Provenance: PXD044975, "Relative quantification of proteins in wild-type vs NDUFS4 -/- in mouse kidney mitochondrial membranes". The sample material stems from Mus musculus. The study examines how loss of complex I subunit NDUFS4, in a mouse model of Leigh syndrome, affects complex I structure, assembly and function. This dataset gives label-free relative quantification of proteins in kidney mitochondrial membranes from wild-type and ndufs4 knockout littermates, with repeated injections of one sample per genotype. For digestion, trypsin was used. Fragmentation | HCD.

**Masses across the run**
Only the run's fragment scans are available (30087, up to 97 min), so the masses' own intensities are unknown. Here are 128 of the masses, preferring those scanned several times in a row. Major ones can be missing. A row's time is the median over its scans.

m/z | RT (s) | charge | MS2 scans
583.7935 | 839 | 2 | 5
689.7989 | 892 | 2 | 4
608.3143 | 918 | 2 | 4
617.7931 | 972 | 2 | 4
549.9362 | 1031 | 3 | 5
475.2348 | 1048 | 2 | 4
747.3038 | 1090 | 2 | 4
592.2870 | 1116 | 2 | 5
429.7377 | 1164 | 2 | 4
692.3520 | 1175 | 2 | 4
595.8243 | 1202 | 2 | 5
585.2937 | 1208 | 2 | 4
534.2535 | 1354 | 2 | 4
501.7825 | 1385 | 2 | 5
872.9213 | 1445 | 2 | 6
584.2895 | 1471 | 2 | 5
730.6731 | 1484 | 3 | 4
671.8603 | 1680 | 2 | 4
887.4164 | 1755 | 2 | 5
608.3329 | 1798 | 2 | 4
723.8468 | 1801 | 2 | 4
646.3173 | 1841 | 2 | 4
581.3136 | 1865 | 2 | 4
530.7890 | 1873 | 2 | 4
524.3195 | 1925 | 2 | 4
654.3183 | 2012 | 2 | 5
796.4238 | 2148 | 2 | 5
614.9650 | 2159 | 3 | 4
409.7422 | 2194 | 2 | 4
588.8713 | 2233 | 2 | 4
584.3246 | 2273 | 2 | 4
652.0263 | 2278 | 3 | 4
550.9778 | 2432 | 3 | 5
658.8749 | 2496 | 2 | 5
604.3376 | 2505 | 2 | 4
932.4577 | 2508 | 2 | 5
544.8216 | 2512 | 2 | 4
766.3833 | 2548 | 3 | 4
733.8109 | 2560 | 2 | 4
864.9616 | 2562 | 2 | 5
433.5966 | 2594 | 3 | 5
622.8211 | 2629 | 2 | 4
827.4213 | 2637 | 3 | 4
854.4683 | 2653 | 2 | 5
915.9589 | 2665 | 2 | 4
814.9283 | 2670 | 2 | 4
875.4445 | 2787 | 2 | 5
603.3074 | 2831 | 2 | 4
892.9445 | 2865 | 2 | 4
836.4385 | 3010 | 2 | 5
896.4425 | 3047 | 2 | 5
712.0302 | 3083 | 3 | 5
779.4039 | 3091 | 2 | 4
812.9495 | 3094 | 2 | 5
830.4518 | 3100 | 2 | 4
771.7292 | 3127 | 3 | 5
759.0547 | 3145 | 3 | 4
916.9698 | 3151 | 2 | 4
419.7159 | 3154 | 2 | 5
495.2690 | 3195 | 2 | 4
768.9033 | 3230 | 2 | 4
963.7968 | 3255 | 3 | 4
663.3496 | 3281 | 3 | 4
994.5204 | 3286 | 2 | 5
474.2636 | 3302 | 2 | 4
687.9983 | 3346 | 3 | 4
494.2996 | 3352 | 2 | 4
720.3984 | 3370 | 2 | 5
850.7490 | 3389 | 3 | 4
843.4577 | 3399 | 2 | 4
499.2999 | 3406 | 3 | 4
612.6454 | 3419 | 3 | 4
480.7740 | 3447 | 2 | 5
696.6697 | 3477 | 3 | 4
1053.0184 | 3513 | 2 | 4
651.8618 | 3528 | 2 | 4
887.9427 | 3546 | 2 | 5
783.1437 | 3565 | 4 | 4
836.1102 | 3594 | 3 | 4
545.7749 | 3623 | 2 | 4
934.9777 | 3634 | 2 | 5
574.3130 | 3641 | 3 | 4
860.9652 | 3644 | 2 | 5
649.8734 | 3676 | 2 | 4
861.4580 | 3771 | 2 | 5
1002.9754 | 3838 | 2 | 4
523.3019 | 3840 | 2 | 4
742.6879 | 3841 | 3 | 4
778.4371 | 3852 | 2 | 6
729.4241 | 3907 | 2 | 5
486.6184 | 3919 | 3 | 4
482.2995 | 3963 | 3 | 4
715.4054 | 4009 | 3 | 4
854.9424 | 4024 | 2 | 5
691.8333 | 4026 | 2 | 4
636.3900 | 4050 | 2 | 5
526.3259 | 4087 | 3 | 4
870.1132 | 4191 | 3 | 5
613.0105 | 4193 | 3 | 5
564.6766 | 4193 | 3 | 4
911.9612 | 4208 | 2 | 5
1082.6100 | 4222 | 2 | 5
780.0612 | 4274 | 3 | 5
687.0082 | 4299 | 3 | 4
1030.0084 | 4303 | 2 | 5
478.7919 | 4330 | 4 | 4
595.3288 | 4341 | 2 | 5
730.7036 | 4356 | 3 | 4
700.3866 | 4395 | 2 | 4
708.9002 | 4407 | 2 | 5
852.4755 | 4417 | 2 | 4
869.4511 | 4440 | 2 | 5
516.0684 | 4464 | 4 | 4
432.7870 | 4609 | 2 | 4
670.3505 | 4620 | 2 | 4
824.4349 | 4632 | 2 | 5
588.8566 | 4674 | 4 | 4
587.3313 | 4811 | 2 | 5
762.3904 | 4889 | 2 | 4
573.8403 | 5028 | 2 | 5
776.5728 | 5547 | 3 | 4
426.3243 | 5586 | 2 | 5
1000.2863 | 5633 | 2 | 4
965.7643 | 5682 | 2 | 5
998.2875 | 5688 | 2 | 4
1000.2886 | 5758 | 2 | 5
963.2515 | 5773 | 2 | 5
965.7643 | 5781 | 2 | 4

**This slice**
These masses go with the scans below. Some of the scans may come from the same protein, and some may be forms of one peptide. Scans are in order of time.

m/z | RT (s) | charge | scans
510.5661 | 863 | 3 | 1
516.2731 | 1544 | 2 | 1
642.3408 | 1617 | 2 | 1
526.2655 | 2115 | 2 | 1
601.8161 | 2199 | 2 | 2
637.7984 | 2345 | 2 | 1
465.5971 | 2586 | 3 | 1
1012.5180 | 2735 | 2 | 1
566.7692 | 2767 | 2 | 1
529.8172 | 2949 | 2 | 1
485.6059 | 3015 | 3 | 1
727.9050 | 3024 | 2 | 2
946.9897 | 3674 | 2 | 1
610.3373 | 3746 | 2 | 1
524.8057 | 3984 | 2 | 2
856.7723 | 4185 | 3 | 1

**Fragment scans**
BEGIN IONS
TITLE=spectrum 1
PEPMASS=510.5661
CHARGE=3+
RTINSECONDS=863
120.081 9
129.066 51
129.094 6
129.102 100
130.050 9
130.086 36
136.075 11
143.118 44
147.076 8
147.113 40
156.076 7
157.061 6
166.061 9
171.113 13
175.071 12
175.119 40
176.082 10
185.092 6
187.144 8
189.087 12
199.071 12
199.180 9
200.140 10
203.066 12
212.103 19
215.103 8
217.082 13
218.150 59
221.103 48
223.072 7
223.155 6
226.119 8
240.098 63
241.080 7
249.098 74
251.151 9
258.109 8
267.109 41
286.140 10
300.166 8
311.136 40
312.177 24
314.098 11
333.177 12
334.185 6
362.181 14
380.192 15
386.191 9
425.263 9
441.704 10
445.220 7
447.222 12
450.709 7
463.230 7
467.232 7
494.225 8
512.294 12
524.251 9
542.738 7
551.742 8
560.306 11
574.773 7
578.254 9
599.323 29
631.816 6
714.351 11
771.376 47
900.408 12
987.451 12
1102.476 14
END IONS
Putative peptide: EQAVDSEGDSSLHR (99%)
From: Endosomal/lysosomal proton channel TMEM175 (Tmem175, Q9CXY1)
Fragment ions:
  240.10 b2-H2O
  771.38 y7
  175.12 y1
  311.14 b3-H2O
  599.32 y5
  312.18 y2
  1102.48 y10
  900.41 y8
  512.29 y4
  987.45 y9
  714.35 y6
  286.14 internal AVD
  441.70 y8-H2O^2
  425.26 y3
  386.19 y7^2
  300.17 y5^2
  551.74 y10^2
  494.23 y9^2
  258.11 b2
  450.71 y8^2
  542.74 y10-H2O^2
  241.08 b2-NH3

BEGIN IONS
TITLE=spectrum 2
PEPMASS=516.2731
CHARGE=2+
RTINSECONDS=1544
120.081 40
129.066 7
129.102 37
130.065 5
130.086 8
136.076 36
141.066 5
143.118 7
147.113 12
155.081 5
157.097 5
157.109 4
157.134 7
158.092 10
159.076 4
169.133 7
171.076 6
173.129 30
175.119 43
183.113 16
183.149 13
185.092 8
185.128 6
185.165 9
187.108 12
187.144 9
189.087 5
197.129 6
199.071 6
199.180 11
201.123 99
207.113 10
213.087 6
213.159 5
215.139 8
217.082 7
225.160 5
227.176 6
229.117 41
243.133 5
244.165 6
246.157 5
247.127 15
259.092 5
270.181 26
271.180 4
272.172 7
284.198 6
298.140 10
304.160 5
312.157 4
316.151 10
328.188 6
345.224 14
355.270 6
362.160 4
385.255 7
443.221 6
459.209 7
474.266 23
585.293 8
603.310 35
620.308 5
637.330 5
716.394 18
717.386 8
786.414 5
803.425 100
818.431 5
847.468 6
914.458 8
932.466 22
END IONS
Putative peptide: VESLEEVAR (99%)
From: D-amino-acid oxidase (Dao, P18894)
Fragment ions:
  803.43 y7
  201.12 a2
  175.12 y1
  229.12 b2
  603.31 y5
  474.27 y4
  932.47 y8
  716.39 y6
  345.22 y3
  158.09 y1-NH3
  316.15 b3
  298.14 b3-H2O
  215.14 internal LE-CO
  914.46 y8-H2O
  459.21 internal ESLE
  217.08 internal ES
  199.07 internal ES-H2O
  243.13 internal LE
  259.09 internal EE
  246.16 y2
  189.09 internal ES-CO
  157.11 y1-H2O

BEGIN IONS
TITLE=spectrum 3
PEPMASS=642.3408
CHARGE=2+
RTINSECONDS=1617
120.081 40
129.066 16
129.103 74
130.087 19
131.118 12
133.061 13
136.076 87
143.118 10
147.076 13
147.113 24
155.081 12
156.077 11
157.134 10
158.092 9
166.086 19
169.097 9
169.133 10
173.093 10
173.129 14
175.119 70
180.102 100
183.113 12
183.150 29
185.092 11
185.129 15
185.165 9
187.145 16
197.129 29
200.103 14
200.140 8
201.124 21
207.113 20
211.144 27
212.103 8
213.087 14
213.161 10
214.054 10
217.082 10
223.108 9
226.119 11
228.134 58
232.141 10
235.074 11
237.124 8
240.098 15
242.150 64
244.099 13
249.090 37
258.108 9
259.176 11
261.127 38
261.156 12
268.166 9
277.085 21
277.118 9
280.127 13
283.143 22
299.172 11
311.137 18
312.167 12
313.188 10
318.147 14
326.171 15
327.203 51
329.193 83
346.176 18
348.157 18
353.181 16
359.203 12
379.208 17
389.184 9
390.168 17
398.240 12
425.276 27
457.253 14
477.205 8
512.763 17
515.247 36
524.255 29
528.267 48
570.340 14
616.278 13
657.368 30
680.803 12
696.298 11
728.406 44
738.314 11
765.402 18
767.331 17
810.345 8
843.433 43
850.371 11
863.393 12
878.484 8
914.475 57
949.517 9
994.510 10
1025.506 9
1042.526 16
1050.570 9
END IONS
Putative peptide: GALQADASLQPGR (99%)
From: D-amino-acid oxidase (Dao, P18894)
Fragment ions:
  329.19 y3
  175.12 y1
  242.15 b3
  914.48 y9
  728.41 y7
  843.43 y8
  657.37 y6
  283.14 internal QPG
  512.76 y10-H2O^2
  129.07 b2
  1042.53 y10
  353.18 b4-NH3
  570.34 y5
  457.25 y4
  312.17 y3-NH3
  313.19 internal ALQ
  232.14 y2
  158.09 y1-NH3
  1025.51 y10-NH3
  258.11 internal ADA

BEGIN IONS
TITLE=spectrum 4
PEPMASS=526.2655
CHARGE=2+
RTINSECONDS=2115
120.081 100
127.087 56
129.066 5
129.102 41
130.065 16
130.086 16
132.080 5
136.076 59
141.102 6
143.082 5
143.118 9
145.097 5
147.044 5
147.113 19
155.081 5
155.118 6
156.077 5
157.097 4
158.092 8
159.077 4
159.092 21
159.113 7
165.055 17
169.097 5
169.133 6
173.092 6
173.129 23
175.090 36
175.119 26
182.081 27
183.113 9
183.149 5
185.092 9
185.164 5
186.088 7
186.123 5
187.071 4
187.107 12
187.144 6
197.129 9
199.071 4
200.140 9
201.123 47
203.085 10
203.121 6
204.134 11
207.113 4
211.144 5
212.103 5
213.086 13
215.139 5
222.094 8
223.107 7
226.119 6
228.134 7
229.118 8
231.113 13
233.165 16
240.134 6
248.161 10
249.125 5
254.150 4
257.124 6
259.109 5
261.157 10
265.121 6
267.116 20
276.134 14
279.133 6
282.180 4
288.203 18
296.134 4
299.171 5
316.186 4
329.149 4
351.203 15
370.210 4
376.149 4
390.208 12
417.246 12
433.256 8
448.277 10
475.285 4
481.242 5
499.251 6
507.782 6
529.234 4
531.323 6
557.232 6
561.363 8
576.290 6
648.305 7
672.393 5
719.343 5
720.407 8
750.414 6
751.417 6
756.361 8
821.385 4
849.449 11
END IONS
Putative peptide: AMEAANLFGK (70%)
From: D-amino-acid oxidase (Dao, P18894), if the peptide is right
Fragment ions:
  120.08 Imm-F
  129.10 y1-H2O
  175.09 a2
  147.11 y1
  130.09 y1-NH3
  351.20 y3
  187.11 y2-NH3
  204.13 y2
  849.45 y8
  203.09 b2
  720.41 y7
  257.12 internal AAN
  299.17 internal ANL
  186.12 y2-H2O
  370.21 internal AANL

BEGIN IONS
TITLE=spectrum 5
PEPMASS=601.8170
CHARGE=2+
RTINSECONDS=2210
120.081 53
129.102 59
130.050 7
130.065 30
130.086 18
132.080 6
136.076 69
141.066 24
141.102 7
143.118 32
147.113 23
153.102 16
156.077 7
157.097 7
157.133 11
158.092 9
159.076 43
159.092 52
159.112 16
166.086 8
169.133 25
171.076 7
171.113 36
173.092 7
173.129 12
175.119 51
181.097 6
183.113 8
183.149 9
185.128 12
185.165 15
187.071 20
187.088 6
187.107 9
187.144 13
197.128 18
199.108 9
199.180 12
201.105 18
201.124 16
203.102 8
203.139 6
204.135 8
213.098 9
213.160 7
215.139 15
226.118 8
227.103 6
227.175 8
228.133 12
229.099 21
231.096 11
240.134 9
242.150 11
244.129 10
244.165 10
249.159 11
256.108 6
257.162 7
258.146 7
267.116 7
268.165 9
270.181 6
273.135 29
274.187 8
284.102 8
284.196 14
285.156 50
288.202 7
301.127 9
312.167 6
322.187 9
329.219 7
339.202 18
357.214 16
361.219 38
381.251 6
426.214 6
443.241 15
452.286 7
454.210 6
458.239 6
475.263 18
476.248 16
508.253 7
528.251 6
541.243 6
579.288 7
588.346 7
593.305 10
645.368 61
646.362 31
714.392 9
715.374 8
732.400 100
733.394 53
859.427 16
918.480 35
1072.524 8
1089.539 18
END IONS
Putative peptide: LGNWSGLNSVR (99%)
From: D-amino-acid oxidase (Dao, P18894)
Fragment ions:
  732.40 y7
  645.37 y6
  159.09 Imm-W
  175.12 y1
  285.16 b3
  361.22 y3
  171.11 b2
  918.48 y8
  143.12 a2
  1089.54 y10
  475.26 y4
  153.10 b2-H2O
  593.31 p-NH3^2
  240.13 internal SGL-H2O
  158.09 y1-NH3
  714.39 y7-H2O
  1072.52 y10-NH3
  715.37 y7-NH3
  274.19 y2
  257.16 a3
  588.35 y5
  508.25 y9-NH3^2
  258.15 internal SGL
  454.21 b4-NH3
  458.24 y4-NH3
  541.24 b5-NH3

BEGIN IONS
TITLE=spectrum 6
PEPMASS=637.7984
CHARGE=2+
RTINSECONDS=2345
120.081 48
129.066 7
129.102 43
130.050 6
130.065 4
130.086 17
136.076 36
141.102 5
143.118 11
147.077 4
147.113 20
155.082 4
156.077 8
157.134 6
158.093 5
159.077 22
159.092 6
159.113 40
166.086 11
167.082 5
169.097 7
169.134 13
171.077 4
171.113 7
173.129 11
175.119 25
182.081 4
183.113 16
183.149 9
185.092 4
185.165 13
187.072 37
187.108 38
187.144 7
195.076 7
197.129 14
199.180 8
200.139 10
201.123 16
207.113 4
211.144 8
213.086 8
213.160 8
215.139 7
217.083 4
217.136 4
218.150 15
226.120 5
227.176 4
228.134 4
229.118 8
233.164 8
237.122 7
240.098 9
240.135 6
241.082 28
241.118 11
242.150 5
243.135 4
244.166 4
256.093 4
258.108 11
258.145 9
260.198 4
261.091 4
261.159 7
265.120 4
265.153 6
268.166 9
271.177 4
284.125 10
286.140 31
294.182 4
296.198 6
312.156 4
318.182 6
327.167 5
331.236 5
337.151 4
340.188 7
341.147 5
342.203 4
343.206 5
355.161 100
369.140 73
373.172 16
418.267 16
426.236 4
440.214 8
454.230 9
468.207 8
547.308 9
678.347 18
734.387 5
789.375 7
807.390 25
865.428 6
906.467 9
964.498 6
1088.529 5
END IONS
Putative peptide: [Gln->pyro-Glu]-QEQVEMESLAK (99%)
From: MICOS complex subunit Mic60 (Immt, Q8CAQ8)
Fragment ions:
  369.14 b3
  129.10 y1-H2O
  241.08 b2
  807.39 y7
  147.11 y1
  678.35 y6
  130.09 y1-NH3
  201.12 y2-NH3
  418.27 y4
  218.15 y2
  200.14 y2-H2O
  906.47 y8
  547.31 y5
  440.21 a4
  213.09 a2
  468.21 b4
  789.38 y7-H2O
  265.15 y5-H2O^2
  331.24 y3
  341.15 a3

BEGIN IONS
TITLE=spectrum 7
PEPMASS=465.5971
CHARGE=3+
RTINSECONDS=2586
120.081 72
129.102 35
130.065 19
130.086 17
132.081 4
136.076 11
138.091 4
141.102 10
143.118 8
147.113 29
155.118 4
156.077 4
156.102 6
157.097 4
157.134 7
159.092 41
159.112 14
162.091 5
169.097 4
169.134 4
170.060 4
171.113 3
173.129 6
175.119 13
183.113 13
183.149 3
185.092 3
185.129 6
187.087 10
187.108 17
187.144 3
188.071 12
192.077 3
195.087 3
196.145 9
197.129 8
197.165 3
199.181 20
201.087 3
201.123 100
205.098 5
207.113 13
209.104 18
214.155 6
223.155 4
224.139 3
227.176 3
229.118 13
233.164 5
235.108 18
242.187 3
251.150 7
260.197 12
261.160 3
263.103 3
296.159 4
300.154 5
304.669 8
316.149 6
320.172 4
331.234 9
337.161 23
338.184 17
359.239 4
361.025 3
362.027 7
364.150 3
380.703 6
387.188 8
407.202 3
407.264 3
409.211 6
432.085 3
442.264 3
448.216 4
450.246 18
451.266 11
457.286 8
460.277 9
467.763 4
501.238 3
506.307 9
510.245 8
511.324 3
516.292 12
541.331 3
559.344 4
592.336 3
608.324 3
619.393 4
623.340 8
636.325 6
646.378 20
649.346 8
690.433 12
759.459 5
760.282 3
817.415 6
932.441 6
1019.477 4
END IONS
Putative peptide: AHQLWLSVEALK (99%)
From: MICOS complex subunit Mic60 (Immt, Q8CAQ8)
Fragment ions:
  159.09 Imm-W
  129.10 y1-H2O
  147.11 y1
  337.16 b3
  646.38 y6
  450.25 b4
  209.10 b2
  130.09 y1-NH3
  260.20 y2
  460.28 y4
  331.23 y3
  387.19 internal SVEA
  316.15 internal SVE
  636.33 b5
  300.15 internal VEA
  759.46 y7
  559.34 y5
  541.33 y5-H2O
  242.19 y2-H2O
  442.26 y4-H2O
Looks chimeric with: DLFSDGHSEFLK (3+, m/z 465.56): b2 229.12, y3 407.26, y5 623.34, y7 817.42, y9 1019.48

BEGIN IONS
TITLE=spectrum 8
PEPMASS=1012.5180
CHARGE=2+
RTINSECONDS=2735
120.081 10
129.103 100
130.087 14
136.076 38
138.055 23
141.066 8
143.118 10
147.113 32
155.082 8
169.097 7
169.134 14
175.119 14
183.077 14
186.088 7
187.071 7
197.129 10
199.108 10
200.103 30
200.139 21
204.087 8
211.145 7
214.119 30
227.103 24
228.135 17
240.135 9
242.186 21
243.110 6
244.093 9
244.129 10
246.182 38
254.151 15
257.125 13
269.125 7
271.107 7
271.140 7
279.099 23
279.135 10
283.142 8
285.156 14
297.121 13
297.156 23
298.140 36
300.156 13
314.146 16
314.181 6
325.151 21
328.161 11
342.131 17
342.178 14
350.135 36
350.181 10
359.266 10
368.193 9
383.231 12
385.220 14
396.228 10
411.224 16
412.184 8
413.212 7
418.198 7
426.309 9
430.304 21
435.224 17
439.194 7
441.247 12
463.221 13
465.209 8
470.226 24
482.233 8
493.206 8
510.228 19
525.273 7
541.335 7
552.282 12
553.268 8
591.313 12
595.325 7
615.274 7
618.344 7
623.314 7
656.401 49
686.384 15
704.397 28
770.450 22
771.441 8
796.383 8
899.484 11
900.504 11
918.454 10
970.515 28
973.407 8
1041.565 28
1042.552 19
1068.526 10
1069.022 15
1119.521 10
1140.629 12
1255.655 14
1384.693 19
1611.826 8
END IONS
Putative peptide: AQGGVNIEDVAAENPEAIVK (99%)
From: Succinate--CoA ligase [ADP-forming] subunit beta, mitochondrial (Sucla2, Q9Z2I9)
Fragment ions:
  129.10 y1-H2O
  656.40 y6
  246.18 y2
  298.14 internal PEA
  147.11 y1
  200.10 b2
  214.12 internal GGV
  1041.57 y10
  970.52 y9
  430.30 y4
  1384.69 y13
  510.23 b6-NH3
  411.22 internal PEAI
  314.15 b4
  183.08 b2-NH3
  130.09 y1-NH3
  1255.66 y12
  385.22 a5
  342.18 internal QGGV
  257.13 b3
  297.12 b4-NH3
  1140.63 y11
  328.16 internal GGVN
  899.48 y8
  359.27 y3
  1611.83 y15
  412.18 internal AENP
  271.14 internal GVN
  413.21 b5
  541.34 y5-H2O
  623.31 b7-NH3
  243.11 internal QGG

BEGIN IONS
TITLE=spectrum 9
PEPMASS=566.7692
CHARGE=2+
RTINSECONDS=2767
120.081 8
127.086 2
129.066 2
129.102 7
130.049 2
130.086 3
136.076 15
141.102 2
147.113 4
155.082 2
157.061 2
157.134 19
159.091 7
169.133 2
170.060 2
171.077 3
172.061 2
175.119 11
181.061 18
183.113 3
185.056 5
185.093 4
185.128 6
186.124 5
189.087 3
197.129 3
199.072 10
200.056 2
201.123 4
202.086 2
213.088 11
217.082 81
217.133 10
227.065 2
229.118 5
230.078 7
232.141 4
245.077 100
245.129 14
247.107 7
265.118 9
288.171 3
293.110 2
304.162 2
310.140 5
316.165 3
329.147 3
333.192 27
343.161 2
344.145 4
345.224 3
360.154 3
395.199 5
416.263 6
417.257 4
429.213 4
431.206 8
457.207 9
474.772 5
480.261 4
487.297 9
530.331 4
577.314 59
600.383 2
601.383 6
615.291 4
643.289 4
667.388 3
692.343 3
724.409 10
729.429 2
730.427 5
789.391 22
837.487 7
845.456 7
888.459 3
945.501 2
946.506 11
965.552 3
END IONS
Putative peptide: DEVPDPFWK (99%)
From: D-amino-acid oxidase (Dao, P18894)
Fragment ions:
  245.08 b2
  217.08 a2
  577.31 y4
  333.19 y2
  789.39 y6
  245.13 internal PF
  213.09 internal PD
  217.13 internal PF-CO
  457.21 internal PDPF
  431.21 internal PFW
  120.08 Imm-F
  129.10 y1-H2O
  159.09 Imm-W
  395.20 y6^2
  310.14 internal PDP
  229.12 internal EV
  201.12 internal EV-CO
  185.09 internal PD-CO
  344.15 b3
  480.26 y3
  147.11 y1
  643.29 internal PDPFW
  130.09 y1-NH3
  360.15 internal DPF
  692.34 y5
  316.17 y2-NH3
  888.46 y7
  197.13 internal VP
  169.13 internal VP-CO
  227.07 b2-H2O
Looks chimeric with: ALTDELAALGR (2+, m/z 565.31): y1 175.12, b2 185.13, y2 232.14, y3 345.22, y4 416.26, y5 487.30, y6 600.38, y7 729.43, y9 945.50

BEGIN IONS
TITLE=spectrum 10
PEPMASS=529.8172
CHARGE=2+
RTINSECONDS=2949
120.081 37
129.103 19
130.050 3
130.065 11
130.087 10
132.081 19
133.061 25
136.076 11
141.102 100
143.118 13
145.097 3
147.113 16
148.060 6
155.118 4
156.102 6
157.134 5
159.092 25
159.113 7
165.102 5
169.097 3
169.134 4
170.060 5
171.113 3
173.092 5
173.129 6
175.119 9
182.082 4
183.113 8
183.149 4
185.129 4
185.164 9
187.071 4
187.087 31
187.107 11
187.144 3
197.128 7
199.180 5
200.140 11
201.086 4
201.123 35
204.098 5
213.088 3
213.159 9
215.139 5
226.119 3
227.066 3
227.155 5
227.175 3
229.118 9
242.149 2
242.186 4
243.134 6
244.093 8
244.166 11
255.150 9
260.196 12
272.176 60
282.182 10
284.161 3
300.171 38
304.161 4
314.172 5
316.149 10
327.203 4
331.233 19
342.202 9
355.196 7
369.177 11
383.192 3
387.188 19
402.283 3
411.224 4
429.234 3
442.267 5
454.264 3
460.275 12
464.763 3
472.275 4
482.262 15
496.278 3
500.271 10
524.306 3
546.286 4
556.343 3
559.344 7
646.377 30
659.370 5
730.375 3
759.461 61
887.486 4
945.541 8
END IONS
Against scan 7, the neutral mass is about 336.15 Da lighter. Shared peaks include scan 7's y1, y2, y3, y4, y5, y6 and y7. Shifted by that mass: scan 7's b5 to 300.17 (b2 here).
Putative peptide: LWLSVEALK (99%)
From: MICOS complex subunit Mic60 (Immt, Q8CAQ8)
Fragment ions:
  759.46 y7
  272.18 a2
  300.17 b2
  646.38 y6
  159.09 Imm-W
  129.10 y1-H2O
  387.19 internal SVEA
  331.23 y3
  147.11 y1
  460.28 y4
  260.20 y2
  130.09 y1-NH3
  316.15 internal SVE
  945.54 y8
  559.34 y5
  314.17 internal EAL
  442.27 y4-H2O
  242.19 y2-H2O
  429.23 internal LSVE
  464.76 y8-NH3^2

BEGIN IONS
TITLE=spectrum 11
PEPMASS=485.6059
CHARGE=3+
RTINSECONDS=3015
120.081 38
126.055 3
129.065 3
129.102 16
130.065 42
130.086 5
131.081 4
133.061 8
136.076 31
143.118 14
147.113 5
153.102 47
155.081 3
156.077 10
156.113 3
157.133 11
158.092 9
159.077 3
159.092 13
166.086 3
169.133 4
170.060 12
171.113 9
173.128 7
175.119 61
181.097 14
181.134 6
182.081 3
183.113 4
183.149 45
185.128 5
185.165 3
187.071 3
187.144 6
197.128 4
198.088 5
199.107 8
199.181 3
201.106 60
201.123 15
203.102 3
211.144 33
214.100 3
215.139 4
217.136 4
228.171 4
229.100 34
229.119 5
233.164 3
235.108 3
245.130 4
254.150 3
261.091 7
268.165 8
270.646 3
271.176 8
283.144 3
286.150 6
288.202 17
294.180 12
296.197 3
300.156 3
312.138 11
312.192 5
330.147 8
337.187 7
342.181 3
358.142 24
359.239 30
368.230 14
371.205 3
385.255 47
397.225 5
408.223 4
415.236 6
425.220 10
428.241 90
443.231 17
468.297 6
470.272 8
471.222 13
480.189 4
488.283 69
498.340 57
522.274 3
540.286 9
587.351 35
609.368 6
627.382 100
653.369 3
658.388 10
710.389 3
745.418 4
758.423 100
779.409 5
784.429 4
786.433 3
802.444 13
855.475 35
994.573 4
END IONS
Putative peptide: MPTIPLGSAVEAIR (99%)
From: MICOS complex subunit Mic60 (Immt, Q8CAQ8)
Fragment ions:
  488.28 y4
  175.12 y1
  201.11 a2
  587.35 y5
  229.10 b2
  359.24 y3
  443.23 b4
  288.20 y2
  802.44 y8
  294.18 y5^2
  312.14 b3-H2O
  425.22 b4-H2O
  658.39 y6
  158.09 y1-NH3
  540.29 b5
  271.18 y2-NH3
  330.15 b3
  470.27 y4-H2O
  268.17 internal PLG
  415.24 a4
  779.41 b8-H2O
  312.19 internal PTI
  745.42 y7
  784.43 y8-H2O
  994.57 y10-H2O
  522.27 b5-H2O
  653.37 b6
  300.16 internal AVE
  710.39 b7

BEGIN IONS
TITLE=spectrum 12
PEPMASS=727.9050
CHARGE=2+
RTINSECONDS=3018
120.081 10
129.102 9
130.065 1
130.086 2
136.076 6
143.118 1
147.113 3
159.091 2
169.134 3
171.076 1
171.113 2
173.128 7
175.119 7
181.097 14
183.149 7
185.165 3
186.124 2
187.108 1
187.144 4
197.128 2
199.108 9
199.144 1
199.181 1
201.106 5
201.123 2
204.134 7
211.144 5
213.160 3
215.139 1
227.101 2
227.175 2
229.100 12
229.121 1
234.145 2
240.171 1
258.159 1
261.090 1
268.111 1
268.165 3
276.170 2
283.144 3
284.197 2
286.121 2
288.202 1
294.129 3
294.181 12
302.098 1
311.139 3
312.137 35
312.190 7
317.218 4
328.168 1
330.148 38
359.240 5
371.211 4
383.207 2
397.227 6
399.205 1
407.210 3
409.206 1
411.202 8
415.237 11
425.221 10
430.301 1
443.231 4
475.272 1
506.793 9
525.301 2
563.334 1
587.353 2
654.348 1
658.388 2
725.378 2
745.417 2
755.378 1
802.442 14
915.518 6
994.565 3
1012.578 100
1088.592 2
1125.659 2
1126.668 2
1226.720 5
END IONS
The same neutral mass as scan 11, at another charge and at about the same time. The peaks in common include that scan's b4, y1, y2, y3, y5, y6, y7 and y8.
Putative peptide: MPTIPLGSAVEAIR (99%)
From: MICOS complex subunit Mic60 (Immt, Q8CAQ8)
Fragment ions:
  1012.58 y10
  330.15 b3
  312.14 b3-H2O
  802.44 y8
  181.10 internal PT-H2O
  294.18 internal PTI-H2O
  229.10 b2
  415.24 a4
  425.22 b4-H2O
  199.11 internal PT
  506.79 y10^2
  175.12 y1
  312.19 internal PTI
  183.15 internal IP-CO
  915.52 y9
  359.24 y3
  1226.72 y12
  211.14 internal IP
  201.11 a2
  187.14 internal TI-CO
  443.23 b4
  268.17 internal PLG
  994.57 y10-H2O
  171.11 internal LG
  745.42 y7
  1126.67 y11+i
  197.13 internal TI-H2O
  1125.66 y11
  658.39 y6
  587.35 y5
  525.30 internal PLGSAV
  215.14 internal TI
  563.33 y11^2
  288.20 y2
  143.12 internal LG-CO

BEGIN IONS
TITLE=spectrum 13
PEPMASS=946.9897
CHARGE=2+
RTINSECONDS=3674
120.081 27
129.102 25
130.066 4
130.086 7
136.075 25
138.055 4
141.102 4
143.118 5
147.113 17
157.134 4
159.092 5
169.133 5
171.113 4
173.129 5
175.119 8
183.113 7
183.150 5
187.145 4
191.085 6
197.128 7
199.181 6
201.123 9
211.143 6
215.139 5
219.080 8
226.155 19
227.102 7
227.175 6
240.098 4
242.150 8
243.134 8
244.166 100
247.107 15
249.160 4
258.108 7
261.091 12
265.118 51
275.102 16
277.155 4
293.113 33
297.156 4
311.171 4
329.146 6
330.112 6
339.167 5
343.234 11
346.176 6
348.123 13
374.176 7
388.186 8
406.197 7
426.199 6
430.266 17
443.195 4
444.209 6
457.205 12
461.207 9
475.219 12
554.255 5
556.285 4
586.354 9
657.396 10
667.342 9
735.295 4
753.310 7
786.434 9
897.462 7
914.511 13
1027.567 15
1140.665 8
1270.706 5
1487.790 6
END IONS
Putative peptide: EYLSMELLQEAGVSVPK (99%)
From: Succinate--CoA ligase [ADP-forming] subunit beta, mitochondrial (Sucla2, Q9Z2I9)
Fragment ions:
  244.17 y2
  265.12 a2
  293.11 b2
  136.08 Imm-Y
  129.10 y1-H2O
  226.16 y2-H2O
  147.11 y1
  430.27 y4
  275.10 b2-H2O
  1027.57 y10
  348.12 internal SME
  475.22 b4-H2O
  261.09 internal ME
  343.23 y3
  657.40 y7
  201.12 internal LS
  786.43 y8
  586.35 y6
  461.21 internal LSME
  388.19 b3-H2O
  243.13 internal EL
  242.15 internal LQ
  1140.67 y11
  219.08 internal SM
  897.46 y9-NH3
  130.09 y1-NH3
  258.11 internal QE
  197.13 internal VP
  183.11 internal LS-H2O
  406.20 b3
  753.31 b6
  374.18 internal MEL
  330.11 internal SME-H2O
  191.09 internal SM-CO
  227.18 internal LL
  329.15 internal QEA
  1487.79 y14
  199.18 internal LL-CO
  169.13 internal VP-CO
  173.13 internal LS-CO
  215.14 internal EL-CO
  735.30 b6-H2O
  240.10 internal QE-H2O
  277.16 internal YL
  249.16 internal YL-CO

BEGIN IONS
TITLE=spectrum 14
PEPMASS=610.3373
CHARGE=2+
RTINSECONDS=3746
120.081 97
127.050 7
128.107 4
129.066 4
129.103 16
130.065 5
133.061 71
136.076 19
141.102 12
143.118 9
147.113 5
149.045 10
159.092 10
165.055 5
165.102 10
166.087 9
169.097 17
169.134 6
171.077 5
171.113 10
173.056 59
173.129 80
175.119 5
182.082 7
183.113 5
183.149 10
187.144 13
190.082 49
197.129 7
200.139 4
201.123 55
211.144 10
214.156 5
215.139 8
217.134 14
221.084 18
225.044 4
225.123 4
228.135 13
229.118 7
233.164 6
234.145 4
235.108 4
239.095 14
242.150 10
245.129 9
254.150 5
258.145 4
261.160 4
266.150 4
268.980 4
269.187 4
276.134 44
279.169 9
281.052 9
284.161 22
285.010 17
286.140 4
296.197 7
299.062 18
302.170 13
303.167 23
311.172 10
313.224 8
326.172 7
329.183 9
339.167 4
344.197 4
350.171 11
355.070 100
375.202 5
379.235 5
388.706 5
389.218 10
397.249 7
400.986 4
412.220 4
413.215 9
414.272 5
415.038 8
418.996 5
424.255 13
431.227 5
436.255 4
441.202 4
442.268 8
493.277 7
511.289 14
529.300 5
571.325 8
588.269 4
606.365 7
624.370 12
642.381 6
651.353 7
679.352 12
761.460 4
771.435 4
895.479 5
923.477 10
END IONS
Putative peptide: TVTLGGIFQLGN (99%)
From: D-amino-acid oxidase (Dao, P18894)
Fragment ions:
  120.08 Imm-F
  173.13 a2
  133.06 y1
  173.06 y2-NH3
  201.12 b2
  190.08 y2
  276.13 internal FQ
  303.17 y3
  284.16 b3-H2O
  511.29 b6-H2O
  187.14 internal TL-CO
  302.17 b3
  228.14 internal LGG
  624.37 b7-H2O
  389.22 internal IFQ
  242.15 internal QL
  171.11 internal LG
  329.18 internal TLGG
  143.12 internal LG-CO
  413.22 y4-H2O
  215.14 internal TL
  397.25 b4-H2O
  197.13 internal TL-H2O
  642.38 b7
  233.16 internal IF-CO
  375.20 internal GGIF
  529.30 b6
  214.16 internal QL-CO
  183.11 b2-H2O
  431.23 y4
  771.44 b8-H2O
  261.16 internal IF
  286.14 y3-NH3

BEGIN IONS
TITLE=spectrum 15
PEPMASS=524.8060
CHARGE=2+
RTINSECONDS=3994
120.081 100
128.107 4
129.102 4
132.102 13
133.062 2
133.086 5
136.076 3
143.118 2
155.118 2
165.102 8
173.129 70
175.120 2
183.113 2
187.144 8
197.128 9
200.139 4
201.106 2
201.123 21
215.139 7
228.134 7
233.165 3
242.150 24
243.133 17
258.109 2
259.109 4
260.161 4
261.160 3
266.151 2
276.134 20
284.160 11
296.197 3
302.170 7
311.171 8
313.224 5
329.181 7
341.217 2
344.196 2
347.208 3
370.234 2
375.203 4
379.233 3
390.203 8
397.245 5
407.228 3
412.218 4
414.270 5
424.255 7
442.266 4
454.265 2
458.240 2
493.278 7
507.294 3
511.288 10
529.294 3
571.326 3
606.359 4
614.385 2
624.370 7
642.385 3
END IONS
Against scan 14, this peptide measures about 171.06 Da lighter. The peaks in common include that scan's b2, b3, b6 and b7. Moved by the same mass: that scan's y3 to 132.10 (y1 here), y4 to 260.16 (y2 here).
Putative peptide: TVTLGGIFQL (99%)
From: D-amino-acid oxidase (Dao, P18894)
Fragment ions:
  120.08 Imm-F
  173.13 a2
  242.15 y2-H2O
  201.12 b2
  276.13 internal FQ
  243.13 y2-NH3
  132.10 y1
  284.16 b3-H2O
  511.29 b6-H2O
  197.13 internal TL-H2O
  390.20 y3-NH3
  187.14 internal TL-CO
  624.37 b7-H2O
  329.18 internal TLGG
  228.13 internal LGG
  302.17 b3
  215.14 internal TL
  397.25 b4-H2O
  260.16 y2
  375.20 internal GGIF
  407.23 y3
  261.16 internal IF
  233.17 internal IF-CO
  529.29 b6
  642.39 b7
  183.11 b2-H2O
  614.39 a7
  341.22 internal LGGI
  454.27 b5-H2O

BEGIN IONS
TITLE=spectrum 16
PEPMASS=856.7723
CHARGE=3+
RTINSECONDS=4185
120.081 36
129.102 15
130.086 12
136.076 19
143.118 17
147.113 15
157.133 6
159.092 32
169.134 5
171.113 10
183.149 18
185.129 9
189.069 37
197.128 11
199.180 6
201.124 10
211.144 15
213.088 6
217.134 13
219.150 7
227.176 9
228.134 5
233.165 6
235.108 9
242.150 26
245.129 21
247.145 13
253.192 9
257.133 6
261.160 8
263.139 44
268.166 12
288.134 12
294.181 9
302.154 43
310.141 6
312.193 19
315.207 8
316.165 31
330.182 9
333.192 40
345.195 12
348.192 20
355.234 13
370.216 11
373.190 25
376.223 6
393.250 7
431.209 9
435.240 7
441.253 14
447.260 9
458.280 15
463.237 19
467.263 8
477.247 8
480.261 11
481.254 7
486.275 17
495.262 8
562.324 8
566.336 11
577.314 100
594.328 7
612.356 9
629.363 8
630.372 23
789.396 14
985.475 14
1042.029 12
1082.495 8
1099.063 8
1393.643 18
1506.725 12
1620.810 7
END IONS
Against scan 9, this peptide measures about 1435.77 Da heavier. The peaks in common include scan 9's y1, y2, y3, y4 and y6.
Putative peptide: MGLALISGYNLFRDEVPDPFWK (90%)
From: D-amino-acid oxidase (Dao, P18894)
Fragment ions:
  577.31 y4
  302.15 b3
  333.19 y2
  189.07 b2
  120.08 Imm-F
  159.09 Imm-W
  316.17 y2-NH3
  242.15 internal GLA
  373.19 b4
  245.13 internal PF
  136.08 Imm-Y
  463.24 y3-NH3
  143.12 internal GL-CO
  486.28 b5
  458.28 a5
  129.10 y1-H2O
  147.11 y1
  789.40 y6
  985.48 y16^2
  355.23 internal GLAL
  217.13 internal PF-CO
  1042.03 y17^2
  345.20 a4
  130.09 y1-NH3
  480.26 y3
  197.13 internal VP
  201.12 internal IS
  171.11 internal GL
  185.13 internal LA
  431.21 internal PFW
  227.18 internal LI
  261.16 internal LF
  233.17 internal LF-CO
  157.13 internal LA-CO
  199.18 internal LI-CO
  310.14 internal PDP
  213.09 internal PD
  169.13 internal VP-CO
  228.13 internal NL

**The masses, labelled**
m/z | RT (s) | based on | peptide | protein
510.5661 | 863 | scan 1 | EQAVDSEGDSSLHR | Tmem175
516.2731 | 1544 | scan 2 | VESLEEVAR | Dao
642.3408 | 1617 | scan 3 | GALQADASLQPGR | Dao
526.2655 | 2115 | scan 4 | AMEAANLFGK (uncertain) | Dao, if the peptide is right
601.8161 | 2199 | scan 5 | LGNWSGLNSVR | Dao
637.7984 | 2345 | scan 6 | [Gln->pyro-Glu]-QEQVEMESLAK | Immt
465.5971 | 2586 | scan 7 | AHQLWLSVEALK | Immt
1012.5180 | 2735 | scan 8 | AQGGVNIEDVAAENPEAIVK | Sucla2
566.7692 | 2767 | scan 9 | DEVPDPFWK | Dao
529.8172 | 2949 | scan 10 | LWLSVEALK | Immt
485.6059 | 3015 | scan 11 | MPTIPLGSAVEAIR | Immt
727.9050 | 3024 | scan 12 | MPTIPLGSAVEAIR | Immt
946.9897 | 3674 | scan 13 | EYLSMELLQEAGVSVPK | Sucla2
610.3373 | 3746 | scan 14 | TVTLGGIFQLGN | Dao
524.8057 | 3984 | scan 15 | TVTLGGIFQL | Dao
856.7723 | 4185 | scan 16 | MGLALISGYNLFRDEVPDPFWK | Dao

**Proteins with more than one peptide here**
- Scans 2, 3, 5, 9, 14, 15 and 16: 7 peptides of D-amino-acid oxidase (Dao, P18894). These scans cover residues 86-107, 163-171, 185-197 and 233-252 of its 345 residues. Scan 4 may belong here too.
- Scans 6, 7, 10, 11 and 12: 4 peptides of MICOS complex subunit Mic60 (Immt, Q8CAQ8). These scans cover residues 211-221, 565-576 and 586-599 of its 757 residues.
- Scans 8 and 13: 2 peptides of Succinate--CoA ligase [ADP-forming] subunit beta, mitochondrial (Sucla2, Q9Z2I9). These scans cover residues 57-73 and 186-205 of its 463 residues.